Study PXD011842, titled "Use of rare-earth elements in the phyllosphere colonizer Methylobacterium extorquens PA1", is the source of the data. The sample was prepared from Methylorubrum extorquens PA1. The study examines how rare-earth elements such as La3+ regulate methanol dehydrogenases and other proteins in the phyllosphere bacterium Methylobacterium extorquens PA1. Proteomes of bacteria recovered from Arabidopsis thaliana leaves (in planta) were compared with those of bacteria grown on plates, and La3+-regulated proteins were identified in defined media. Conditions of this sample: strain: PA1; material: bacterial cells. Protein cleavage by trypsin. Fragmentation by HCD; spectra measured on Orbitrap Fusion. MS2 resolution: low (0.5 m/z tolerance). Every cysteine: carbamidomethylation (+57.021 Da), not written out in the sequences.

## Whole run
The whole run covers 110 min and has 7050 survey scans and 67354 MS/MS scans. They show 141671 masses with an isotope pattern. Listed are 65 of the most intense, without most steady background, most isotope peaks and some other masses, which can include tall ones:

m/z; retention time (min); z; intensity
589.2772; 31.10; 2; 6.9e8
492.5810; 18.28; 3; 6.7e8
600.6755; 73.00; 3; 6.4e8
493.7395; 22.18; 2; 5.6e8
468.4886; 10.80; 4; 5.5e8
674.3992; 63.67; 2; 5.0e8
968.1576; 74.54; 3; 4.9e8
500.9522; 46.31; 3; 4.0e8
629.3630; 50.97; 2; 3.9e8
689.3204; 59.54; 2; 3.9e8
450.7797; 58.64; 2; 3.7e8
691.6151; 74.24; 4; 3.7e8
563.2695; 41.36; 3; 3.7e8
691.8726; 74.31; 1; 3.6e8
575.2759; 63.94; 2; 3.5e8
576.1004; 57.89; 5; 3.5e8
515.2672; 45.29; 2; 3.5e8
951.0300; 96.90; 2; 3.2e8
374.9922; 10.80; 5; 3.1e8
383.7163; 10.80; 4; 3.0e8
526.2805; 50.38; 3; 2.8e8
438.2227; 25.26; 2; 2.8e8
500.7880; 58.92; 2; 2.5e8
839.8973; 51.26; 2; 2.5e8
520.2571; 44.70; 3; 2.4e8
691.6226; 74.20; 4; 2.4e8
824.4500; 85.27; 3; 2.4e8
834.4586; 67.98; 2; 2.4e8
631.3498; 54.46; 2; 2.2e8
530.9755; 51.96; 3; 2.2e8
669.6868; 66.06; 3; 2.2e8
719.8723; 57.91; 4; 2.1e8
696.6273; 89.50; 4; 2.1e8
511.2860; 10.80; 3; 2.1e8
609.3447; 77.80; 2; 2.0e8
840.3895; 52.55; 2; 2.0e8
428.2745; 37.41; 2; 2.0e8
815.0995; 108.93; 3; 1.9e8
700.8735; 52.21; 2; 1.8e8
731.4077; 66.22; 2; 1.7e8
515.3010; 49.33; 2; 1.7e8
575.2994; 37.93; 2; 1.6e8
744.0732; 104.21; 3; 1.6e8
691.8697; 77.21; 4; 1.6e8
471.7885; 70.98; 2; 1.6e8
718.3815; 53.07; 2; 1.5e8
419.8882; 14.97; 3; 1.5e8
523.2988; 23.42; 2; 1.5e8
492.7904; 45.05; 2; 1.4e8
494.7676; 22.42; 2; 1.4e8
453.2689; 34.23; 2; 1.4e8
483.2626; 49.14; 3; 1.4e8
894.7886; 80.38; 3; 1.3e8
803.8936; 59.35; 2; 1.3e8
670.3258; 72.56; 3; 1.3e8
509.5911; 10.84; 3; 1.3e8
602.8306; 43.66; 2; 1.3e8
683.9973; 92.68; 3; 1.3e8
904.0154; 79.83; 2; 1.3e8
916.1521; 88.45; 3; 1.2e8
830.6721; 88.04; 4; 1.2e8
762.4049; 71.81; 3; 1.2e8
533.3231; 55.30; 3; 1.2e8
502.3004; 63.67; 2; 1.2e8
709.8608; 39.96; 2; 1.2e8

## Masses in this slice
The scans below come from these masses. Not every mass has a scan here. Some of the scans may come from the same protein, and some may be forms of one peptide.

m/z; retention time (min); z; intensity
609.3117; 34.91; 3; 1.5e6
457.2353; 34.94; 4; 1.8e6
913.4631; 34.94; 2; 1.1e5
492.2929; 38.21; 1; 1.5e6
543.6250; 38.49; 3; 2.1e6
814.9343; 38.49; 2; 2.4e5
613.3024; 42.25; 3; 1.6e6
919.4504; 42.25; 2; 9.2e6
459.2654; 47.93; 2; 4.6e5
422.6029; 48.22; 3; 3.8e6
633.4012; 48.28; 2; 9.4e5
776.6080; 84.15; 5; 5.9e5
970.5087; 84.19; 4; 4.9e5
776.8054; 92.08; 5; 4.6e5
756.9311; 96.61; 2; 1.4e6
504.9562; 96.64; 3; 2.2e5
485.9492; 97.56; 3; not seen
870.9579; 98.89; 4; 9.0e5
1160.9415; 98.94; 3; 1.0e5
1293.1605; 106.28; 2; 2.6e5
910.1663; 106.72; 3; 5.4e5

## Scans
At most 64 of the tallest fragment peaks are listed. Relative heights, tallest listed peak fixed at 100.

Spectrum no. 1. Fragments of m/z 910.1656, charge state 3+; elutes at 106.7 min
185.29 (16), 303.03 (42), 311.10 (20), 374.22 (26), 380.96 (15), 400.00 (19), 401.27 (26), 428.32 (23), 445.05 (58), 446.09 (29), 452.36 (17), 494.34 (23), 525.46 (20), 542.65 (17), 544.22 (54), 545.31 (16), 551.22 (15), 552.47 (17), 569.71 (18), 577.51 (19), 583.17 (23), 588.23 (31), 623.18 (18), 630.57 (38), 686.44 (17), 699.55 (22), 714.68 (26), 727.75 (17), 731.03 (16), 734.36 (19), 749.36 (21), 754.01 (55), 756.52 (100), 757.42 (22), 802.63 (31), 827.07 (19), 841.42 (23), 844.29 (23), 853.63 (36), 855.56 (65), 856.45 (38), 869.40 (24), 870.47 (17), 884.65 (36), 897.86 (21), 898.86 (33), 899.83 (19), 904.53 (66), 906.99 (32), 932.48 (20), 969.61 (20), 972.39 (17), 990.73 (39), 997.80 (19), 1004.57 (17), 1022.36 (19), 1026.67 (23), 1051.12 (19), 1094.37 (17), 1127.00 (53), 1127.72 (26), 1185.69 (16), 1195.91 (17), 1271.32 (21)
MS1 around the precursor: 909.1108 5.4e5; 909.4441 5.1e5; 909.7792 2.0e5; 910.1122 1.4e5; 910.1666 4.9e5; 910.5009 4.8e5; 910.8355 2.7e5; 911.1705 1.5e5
Match: ACAAAPGPLVLVANEVGLGIVPDNALAR, 90%
Assigned peaks:
  303.03 b3
  374.22 b4
  428.32 y8^2
  445.05 b5
  544.22 y5
  545.31 y5+i
  756.52 y7
  757.42 y7+i
  855.56 y8
  856.45 y8+i
  904.53 prec-H2O^3
  1026.67 b22-H2O^2
  1094.37 y22^2
  1185.69 b25^2
  1195.91 y12

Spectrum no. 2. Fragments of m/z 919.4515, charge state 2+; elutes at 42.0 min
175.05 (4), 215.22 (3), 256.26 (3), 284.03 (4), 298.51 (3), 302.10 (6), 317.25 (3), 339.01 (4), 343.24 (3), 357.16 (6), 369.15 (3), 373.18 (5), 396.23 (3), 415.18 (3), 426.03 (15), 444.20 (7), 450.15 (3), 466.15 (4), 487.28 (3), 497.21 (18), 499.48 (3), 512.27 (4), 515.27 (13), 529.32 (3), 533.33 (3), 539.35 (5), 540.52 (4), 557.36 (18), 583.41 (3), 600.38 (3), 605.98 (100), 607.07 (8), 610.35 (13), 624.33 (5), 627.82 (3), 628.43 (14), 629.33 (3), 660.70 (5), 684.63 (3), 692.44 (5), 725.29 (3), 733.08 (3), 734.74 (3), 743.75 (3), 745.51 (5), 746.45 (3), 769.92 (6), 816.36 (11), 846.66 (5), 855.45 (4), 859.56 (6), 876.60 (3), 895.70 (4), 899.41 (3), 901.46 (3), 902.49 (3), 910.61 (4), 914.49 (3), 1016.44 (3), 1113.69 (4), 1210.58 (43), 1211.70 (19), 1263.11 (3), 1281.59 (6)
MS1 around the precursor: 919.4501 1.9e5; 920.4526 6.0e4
Match: AAITEAAPPAEAPSEDAAR, 99%
Assigned peaks:
  175.05 y1
  256.26 b3
  317.25 y3
  357.16 b4
  415.18 y4-NH3
  529.32 a6
  539.35 b6-H2O
  557.36 b6
  600.38 a7
  605.98 y12^2
  610.35 b7-H2O
  628.43 b7
  629.33 b7+i
  725.29 b8
  745.51 y7
  816.36 y8
  1016.44 y10
  1210.58 y12
  1211.70 y12+i
  1281.59 y13

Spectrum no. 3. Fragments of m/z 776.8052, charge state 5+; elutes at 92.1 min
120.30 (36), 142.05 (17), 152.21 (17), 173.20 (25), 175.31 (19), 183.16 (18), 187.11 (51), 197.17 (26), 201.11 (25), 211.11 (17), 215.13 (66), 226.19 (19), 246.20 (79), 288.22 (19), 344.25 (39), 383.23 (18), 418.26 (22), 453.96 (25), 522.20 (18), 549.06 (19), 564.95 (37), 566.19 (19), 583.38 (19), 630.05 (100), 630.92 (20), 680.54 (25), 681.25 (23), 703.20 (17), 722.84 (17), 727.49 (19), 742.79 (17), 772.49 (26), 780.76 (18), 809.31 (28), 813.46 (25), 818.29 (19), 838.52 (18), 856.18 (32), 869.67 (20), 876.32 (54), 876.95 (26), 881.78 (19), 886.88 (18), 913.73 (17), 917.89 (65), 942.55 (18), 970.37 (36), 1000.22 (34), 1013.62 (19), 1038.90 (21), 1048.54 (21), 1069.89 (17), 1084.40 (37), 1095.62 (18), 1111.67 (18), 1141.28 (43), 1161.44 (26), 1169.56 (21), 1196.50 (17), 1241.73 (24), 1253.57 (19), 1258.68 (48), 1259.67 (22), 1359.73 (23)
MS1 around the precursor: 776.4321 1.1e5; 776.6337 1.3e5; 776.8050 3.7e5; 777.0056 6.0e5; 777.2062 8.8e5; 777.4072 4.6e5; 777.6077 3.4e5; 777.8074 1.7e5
Match: LTFVN[Deamidated]GHLVASLSDLDRVPEGVTVTPLNEAMGKGDAR, 40%; or other, 60%
Assigned peaks:
  120.30 imm. F
  175.31 y1
  187.11 a2
  197.17 b2-H2O
  215.13 b2
  246.20 y2
  344.25 b3-H2O or y3-NH3
  418.26 y4
  630.05 y12^2
  680.54 y13^2
  681.25 y20^3
  809.31 y23^3
  970.37 b18^2
  1000.22 y29^3
  1048.54 y10
  1111.67 b21^2
  1161.44 y11 or b22^2
  1253.57 b12
  1258.68 y12
  1259.67 y12+i
  1359.73 y13

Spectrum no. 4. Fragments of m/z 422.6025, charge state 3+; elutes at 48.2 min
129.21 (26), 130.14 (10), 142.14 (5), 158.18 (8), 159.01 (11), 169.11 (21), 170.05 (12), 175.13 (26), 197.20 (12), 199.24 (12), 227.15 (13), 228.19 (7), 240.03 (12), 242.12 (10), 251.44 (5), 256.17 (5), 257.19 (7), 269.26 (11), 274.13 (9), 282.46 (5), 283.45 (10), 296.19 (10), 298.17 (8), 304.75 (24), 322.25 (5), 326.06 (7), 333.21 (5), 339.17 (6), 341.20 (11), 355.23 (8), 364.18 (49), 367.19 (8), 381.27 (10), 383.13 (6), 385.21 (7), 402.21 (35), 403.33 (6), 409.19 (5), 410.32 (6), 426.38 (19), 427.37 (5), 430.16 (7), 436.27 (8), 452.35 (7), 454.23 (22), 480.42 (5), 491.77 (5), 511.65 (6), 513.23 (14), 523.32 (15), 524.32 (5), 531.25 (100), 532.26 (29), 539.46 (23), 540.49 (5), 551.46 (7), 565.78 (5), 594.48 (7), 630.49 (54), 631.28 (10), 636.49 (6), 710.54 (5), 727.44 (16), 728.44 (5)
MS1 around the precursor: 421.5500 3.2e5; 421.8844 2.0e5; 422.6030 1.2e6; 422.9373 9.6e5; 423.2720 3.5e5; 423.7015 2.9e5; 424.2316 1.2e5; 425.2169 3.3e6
Match: LKLLAPVEQVR, 98%
Assigned peaks:
  175.13 y1
  242.12 b2
  256.17 y2-H2O
  274.13 y2
  355.23 b3
  364.18 y6^2
  402.21 y3
  403.33 y3+i
  513.23 y4-H2O or y9^2
  531.25 y4
  532.26 y4+i
  539.46 b5
  540.49 b5+i
  630.49 y5
  636.49 b6
  727.44 y6
  728.44 y6+i

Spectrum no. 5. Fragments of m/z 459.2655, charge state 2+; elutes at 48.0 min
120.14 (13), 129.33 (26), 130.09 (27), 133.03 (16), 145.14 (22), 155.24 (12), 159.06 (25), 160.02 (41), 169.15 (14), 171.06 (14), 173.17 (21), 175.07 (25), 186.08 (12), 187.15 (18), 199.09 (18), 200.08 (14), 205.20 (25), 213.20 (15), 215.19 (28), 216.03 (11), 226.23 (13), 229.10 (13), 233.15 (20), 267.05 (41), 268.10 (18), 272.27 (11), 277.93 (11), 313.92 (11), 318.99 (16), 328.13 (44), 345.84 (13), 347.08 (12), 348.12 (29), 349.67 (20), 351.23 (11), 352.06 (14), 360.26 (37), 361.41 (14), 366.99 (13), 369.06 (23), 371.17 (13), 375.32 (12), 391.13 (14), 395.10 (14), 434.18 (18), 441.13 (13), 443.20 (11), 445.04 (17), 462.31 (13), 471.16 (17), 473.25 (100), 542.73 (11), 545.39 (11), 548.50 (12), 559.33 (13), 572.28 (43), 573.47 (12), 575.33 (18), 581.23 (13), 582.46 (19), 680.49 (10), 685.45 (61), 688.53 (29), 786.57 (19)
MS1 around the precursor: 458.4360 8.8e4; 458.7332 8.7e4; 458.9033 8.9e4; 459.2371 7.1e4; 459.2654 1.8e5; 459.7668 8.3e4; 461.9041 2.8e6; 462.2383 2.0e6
Match: MTLVLGGAR, 99%
Assigned peaks:
  175.07 y1
  205.20 a2
  215.19 b2-H2O
  233.15 b2
  328.13 b3-H2O
  360.26 y4
  473.25 y5
  572.28 y6
  573.47 y6+i
  685.45 y7
  786.57 y8

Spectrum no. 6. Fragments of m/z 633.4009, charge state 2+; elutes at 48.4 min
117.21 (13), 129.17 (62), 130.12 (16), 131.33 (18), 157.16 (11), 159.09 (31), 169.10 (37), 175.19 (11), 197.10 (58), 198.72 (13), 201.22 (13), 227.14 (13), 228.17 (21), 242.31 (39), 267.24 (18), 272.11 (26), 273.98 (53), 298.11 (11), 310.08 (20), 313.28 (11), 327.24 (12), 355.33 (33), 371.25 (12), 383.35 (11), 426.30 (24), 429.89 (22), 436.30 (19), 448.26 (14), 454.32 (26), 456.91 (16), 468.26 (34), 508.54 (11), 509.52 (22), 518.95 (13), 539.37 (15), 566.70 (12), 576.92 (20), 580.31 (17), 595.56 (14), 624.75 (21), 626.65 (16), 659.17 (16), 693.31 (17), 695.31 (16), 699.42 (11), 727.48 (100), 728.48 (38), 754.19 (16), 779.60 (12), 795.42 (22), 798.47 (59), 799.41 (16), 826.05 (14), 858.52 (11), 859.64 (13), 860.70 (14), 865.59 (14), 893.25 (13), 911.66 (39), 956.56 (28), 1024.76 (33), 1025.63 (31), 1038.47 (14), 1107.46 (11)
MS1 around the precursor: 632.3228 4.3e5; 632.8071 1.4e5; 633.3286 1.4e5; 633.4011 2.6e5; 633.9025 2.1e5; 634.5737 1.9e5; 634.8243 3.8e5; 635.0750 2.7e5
The same neutral mass as scan 4, in a different charge state and at about the same time. Recurring here: scan 4's b2, b3, b5, y1, y2 and y6.
Match: LKLLAPVEQVR, 99%
Assigned peaks:
  157.16 y1-H2O
  175.19 y1
  242.31 b2
  273.98 y2
  327.24 a3
  355.33 b3
  468.26 b4
  539.37 b5
  576.92 y10^2
  624.75 prec-H2O^2
  727.48 y6
  728.48 y6+i
  798.47 y7
  799.41 y7+i
  911.66 y8
  1024.76 y9

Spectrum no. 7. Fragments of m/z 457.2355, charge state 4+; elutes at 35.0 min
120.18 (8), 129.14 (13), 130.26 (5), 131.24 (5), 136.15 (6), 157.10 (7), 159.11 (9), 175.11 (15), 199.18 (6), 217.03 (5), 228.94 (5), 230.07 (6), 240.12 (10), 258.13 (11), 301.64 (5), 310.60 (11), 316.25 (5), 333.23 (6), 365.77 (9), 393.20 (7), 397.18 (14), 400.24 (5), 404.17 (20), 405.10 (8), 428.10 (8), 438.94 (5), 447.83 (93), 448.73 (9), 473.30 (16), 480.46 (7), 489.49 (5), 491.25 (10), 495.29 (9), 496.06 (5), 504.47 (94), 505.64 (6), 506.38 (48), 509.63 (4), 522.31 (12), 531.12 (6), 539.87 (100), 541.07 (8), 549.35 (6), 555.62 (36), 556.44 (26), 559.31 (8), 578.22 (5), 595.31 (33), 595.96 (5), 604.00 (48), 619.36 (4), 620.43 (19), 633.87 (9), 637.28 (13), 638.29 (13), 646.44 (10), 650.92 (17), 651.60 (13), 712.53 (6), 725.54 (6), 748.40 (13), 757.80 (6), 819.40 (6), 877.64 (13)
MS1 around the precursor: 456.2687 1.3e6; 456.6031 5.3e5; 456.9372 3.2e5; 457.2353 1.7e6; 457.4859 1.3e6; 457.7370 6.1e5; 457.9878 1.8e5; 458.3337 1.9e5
Match: KGFASEQAISREEAFR, 99%
Assigned peaks:
  120.18 imm. F
  157.10 y1-H2O
  175.11 y1
  310.60 b6^2
  316.25 b3-NH3
  333.23 b3
  393.20 y3
  404.17 b4
  447.83 y7^2
  473.30 b5-H2O
  491.25 b5
  495.29 y8-H2O^2
  504.47 y8^2
  522.31 y4
  539.87 y9^2
  604.00 y10^2
  620.43 b6
  748.40 b7
  819.40 b8

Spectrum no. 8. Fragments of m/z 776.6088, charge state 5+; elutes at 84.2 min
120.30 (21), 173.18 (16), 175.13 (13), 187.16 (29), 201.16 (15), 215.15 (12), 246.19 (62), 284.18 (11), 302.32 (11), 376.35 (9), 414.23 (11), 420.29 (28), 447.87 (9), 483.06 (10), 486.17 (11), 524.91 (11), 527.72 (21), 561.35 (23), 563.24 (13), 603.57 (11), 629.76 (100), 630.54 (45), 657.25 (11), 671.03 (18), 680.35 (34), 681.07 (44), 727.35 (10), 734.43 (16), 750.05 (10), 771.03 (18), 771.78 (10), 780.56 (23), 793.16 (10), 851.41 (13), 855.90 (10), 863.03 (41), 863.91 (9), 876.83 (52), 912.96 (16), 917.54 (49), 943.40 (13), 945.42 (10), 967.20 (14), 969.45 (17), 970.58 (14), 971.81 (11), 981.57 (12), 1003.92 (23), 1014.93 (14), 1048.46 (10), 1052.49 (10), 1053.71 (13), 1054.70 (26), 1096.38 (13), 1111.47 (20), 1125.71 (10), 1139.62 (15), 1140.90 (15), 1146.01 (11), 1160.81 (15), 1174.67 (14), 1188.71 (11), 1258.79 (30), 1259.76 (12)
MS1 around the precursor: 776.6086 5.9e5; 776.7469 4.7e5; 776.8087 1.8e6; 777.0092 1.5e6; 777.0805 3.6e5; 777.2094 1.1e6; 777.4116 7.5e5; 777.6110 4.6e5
Match: LTFVNGHLVASLSDLDRVPEGVTVTPLNEAMGKGDAR, 90%
Assigned peaks:
  120.30 imm. F
  175.13 y1
  187.16 a2
  215.15 b2
  246.19 y2
  302.32 y6^2
  524.91 y10^2
  603.57 y6
  629.76 y12^2
  680.35 y13^2
  681.07 y20^3
  734.43 y7
  780.56 y15^2
  876.83 y25^3
  917.54 y9-NH3
  943.40 y27^3
  967.20 y28^3
  969.45 b18^2
  981.57 b9
  1048.46 y10
  1052.49 b10
  1111.47 b21^2
  1139.62 b11
  1160.81 b22^2
  1258.79 y12
  1259.76 y12+i

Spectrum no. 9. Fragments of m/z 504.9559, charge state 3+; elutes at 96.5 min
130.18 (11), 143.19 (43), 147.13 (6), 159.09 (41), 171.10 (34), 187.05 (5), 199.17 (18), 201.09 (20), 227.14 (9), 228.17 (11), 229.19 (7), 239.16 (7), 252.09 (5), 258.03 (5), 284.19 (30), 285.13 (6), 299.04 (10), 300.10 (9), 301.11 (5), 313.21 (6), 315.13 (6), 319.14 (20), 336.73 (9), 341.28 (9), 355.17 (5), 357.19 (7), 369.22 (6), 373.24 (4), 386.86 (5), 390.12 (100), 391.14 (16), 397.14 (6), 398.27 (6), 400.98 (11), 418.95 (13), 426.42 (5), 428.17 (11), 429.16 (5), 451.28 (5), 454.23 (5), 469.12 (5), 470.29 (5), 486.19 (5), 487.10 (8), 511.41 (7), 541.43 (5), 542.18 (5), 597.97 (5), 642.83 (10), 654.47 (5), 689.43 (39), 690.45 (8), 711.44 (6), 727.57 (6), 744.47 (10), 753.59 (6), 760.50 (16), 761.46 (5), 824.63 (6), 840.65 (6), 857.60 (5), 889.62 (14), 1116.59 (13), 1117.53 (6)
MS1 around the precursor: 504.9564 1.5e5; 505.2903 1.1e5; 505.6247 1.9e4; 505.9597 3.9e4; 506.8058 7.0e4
Match: AVLIGGIEAWLASRG, 99%
Assigned peaks:
  143.19 a2
  159.09 imm. W
  171.10 b2
  199.17 b4^2
  284.19 b3
  319.14 y3
  373.24 y4-NH3
  390.12 y4
  391.14 y4+i
  397.14 b4
  454.23 b5
  511.41 b6
  597.97 b12^2
  689.43 y6
  690.45 y6+i
  753.59 b8
  760.50 y7
  761.46 y7+i
  824.63 b9
  1116.59 y11
  1117.53 y11+i

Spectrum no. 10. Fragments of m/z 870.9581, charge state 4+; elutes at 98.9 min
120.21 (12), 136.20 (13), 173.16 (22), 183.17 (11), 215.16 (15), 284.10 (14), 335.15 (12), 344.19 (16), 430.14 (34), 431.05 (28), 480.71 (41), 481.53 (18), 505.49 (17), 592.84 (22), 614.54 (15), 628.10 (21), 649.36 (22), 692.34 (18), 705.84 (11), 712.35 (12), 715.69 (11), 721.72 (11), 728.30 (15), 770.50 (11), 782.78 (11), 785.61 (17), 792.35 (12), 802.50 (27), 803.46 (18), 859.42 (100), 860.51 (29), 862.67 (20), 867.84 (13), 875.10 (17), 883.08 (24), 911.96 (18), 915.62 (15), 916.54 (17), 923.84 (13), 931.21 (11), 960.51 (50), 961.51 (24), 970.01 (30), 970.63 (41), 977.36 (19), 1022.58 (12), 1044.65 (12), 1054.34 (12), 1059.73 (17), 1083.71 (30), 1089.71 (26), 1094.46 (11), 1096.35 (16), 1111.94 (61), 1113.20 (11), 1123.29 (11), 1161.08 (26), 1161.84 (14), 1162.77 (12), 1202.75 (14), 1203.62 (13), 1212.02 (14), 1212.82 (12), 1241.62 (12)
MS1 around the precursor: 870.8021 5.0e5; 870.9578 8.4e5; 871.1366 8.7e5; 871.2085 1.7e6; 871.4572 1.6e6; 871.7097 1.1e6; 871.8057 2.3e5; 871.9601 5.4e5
Compared with scan 8, this peptide measures about 398.20 Da lighter. Recurring here: that scan's b2, b21^2 and b22^2.
Match: LTFVN[Deamidated]GHLVASLSDLDRVPEGVTVTPLNEAMGK, 85%; or other, 15%
Assigned peaks:
  120.21 imm. F
  215.16 b2
  335.15 y3
  344.19 b3-H2O
  430.14 y8^2
  480.71 y9^2
  649.36 y6
  770.50 b7
  859.42 y8
  860.51 y8+i
  960.51 y9
  961.51 y9+i
  970.01 b18^2
  1059.73 y10
  1111.94 b21^2
  1161.08 b22^2
  1202.75 b23-H2O^2

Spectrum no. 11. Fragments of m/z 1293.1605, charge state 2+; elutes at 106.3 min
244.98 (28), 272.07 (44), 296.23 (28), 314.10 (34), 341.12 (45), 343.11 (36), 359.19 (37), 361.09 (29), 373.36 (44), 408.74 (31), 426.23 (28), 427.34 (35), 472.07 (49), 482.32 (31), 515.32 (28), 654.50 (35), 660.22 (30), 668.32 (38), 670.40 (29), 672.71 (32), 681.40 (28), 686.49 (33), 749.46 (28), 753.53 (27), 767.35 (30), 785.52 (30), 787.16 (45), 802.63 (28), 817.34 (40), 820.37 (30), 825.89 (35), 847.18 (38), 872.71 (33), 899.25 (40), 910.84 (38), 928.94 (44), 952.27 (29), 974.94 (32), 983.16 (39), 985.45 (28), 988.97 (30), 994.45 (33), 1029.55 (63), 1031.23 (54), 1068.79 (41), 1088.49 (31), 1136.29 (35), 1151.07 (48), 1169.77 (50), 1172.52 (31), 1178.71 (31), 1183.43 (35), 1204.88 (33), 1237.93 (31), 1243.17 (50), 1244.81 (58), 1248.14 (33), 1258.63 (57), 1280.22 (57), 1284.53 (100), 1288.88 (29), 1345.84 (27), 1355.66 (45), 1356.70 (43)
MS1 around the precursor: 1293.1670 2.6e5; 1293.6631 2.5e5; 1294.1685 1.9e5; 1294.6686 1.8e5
Match: ATAESLLVQAFVGEAVETVTHEGAR, 90%
Assigned peaks:
  373.36 b4
  670.40 y6
  686.49 b7
  767.35 b8-H2O
  785.52 b8
  1169.77 y11
  1284.53 prec-H2O^2
  1355.66 y13
  1356.70 y13+i

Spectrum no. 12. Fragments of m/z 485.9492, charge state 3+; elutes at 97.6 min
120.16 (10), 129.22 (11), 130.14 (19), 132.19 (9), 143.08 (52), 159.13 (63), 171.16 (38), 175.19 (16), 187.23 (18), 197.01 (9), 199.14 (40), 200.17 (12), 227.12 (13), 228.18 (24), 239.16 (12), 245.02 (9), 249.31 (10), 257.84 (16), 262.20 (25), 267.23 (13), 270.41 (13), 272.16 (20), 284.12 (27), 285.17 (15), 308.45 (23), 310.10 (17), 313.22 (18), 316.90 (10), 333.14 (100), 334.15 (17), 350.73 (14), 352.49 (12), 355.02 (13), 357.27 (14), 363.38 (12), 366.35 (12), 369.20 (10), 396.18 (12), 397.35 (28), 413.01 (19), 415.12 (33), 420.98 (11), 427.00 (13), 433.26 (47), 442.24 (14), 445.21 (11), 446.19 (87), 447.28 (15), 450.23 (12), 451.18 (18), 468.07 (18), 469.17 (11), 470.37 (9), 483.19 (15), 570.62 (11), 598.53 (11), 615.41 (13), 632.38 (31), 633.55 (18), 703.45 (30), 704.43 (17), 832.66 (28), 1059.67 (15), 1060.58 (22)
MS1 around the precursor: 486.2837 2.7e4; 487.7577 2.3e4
Against scan 9, the neutral mass is about 57.02 Da lighter. Recurring here: scan 9's b2, b4 and b4^2. Moved by the same mass: that scan's y3 to 262.20 (y2 here), y4 to 333.14 (y3 here), y6 to 632.38 (y5 here), y7 to 703.45 (y6 here), y11 to 1059.67 (y10 here).
Match: AVLIGGIEAWLASR, 99%
Assigned peaks:
  143.08 a2
  159.13 imm. W
  171.16 b2
  175.19 y1
  199.14 b4^2
  262.20 y2
  316.90 y5^2
  333.14 y3
  397.35 b4
  413.01 b9^2
  446.19 y4
  447.28 y4+i
  615.41 y5-NH3
  632.38 y5
  703.45 y6
  704.43 y6+i
  1059.67 y10

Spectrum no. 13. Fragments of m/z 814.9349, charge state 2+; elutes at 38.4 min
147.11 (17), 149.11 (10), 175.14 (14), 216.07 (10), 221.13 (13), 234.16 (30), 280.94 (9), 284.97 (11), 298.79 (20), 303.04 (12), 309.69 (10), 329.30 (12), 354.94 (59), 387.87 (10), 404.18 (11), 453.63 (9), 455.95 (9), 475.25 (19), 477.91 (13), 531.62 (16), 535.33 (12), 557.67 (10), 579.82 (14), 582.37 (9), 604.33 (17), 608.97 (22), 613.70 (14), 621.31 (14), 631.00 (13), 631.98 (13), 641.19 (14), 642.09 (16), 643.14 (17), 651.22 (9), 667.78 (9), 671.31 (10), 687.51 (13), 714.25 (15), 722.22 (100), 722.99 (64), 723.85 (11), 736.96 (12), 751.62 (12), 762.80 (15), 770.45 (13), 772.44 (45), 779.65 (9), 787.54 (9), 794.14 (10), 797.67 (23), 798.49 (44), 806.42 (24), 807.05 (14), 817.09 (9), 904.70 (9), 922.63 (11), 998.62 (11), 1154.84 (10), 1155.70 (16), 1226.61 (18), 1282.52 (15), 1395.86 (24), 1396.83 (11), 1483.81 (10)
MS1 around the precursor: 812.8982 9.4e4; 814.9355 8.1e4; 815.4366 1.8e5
Match: ADVTNLRSPAEAGLSK, 99%
Assigned peaks:
  147.11 y1
  234.16 y2
  404.18 y4
  475.25 y5
  477.91 b9^2
  604.33 y6
  722.22 y14^2
  770.45 b7
  772.44 y8
  779.65 y15^2
  1282.52 b13
  1395.86 b14
  1396.83 b14+i

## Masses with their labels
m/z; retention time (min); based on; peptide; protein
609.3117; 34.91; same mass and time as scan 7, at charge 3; KGFASEQAISREEAFR; SufD family Fe-S cluster assembly protein (A0AAX3WF51)
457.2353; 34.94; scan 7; KGFASEQAISREEAFR; SufD family Fe-S cluster assembly protein (A0AAX3WF51)
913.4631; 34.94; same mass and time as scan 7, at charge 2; KGFASEQAISREEAFR; SufD family Fe-S cluster assembly protein (A0AAX3WF51)
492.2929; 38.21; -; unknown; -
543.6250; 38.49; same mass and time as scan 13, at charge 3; ADVTNLRSPAEAGLSK; SufD family Fe-S cluster assembly protein (A0AAX3WF51)
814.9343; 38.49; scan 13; ADVTNLRSPAEAGLSK; SufD family Fe-S cluster assembly protein (A0AAX3WF51)
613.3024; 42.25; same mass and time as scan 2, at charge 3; AAITEAAPPAEAPSEDAAR; SufD family Fe-S cluster assembly protein (A0AAX3WF51)
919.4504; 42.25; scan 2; AAITEAAPPAEAPSEDAAR; SufD family Fe-S cluster assembly protein (A0AAX3WF51)
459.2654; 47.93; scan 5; MTLVLGGAR; cobP
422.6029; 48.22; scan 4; LKLLAPVEQVR; SufD family Fe-S cluster assembly protein (A0AAX3WF51)
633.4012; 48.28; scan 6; LKLLAPVEQVR; SufD family Fe-S cluster assembly protein (A0AAX3WF51)
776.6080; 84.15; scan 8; LTFVNGHLVASLSDLDRVPEGVTVTPLNEAMGKGDAR; SufD family Fe-S cluster assembly protein (A0AAX3WF51)
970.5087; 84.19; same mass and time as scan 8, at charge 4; LTFVNGHLVASLSDLDRVPEGVTVTPLNEAMGKGDAR; SufD family Fe-S cluster assembly protein (A0AAX3WF51)
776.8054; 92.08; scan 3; LTFVN[Deamidated]GHLVASLSDLDRVPEGVTVTPLNEAMGKGDAR (only a guess); SufD family Fe-S cluster assembly protein (A0AAX3WF51), if the peptide is right
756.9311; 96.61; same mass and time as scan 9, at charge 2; AVLIGGIEAWLASRG; SufD family Fe-S cluster assembly protein (A0AAX3WF51)
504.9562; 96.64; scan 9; AVLIGGIEAWLASRG; SufD family Fe-S cluster assembly protein (A0AAX3WF51)
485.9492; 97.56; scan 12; AVLIGGIEAWLASR; SufD family Fe-S cluster assembly protein (A0AAX3WF51)
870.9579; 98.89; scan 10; LTFVN[Deamidated]GHLVASLSDLDRVPEGVTVTPLNEAMGK; SufD family Fe-S cluster assembly protein (A0AAX3WF51)
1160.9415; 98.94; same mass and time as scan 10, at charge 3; LTFVN[Deamidated]GHLVASLSDLDRVPEGVTVTPLNEAMGK; SufD family Fe-S cluster assembly protein (A0AAX3WF51)
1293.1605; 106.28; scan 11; ATAESLLVQAFVGEAVETVTHEGAR; SufD family Fe-S cluster assembly protein (A0AAX3WF51)
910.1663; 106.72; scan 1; ACAAAPGPLVLVANEVGLGIVPDNALAR; cobP

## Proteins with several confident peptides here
- Scans 1 and 5: 2 peptides of Bifunctional adenosylcobalamin biosynthesis protein (cobP, A0A2N9AV66, Methylorubrum extorquens). These scans cover residues 10-18 and 113-140 of its 178 residues.
- Scans 2, 4, 6, 7, 8, 9, 10, 11, 12 and 13: 9 peptides of SufD family Fe-S cluster assembly protein (KEC54_22400, A0AAX3WF51, Methylorubrum extorquens). These scans cover residues 2-17, 24-39, 61-79, 96-143 and 401-440 of its 440 residues. Scan 3 may belong here too.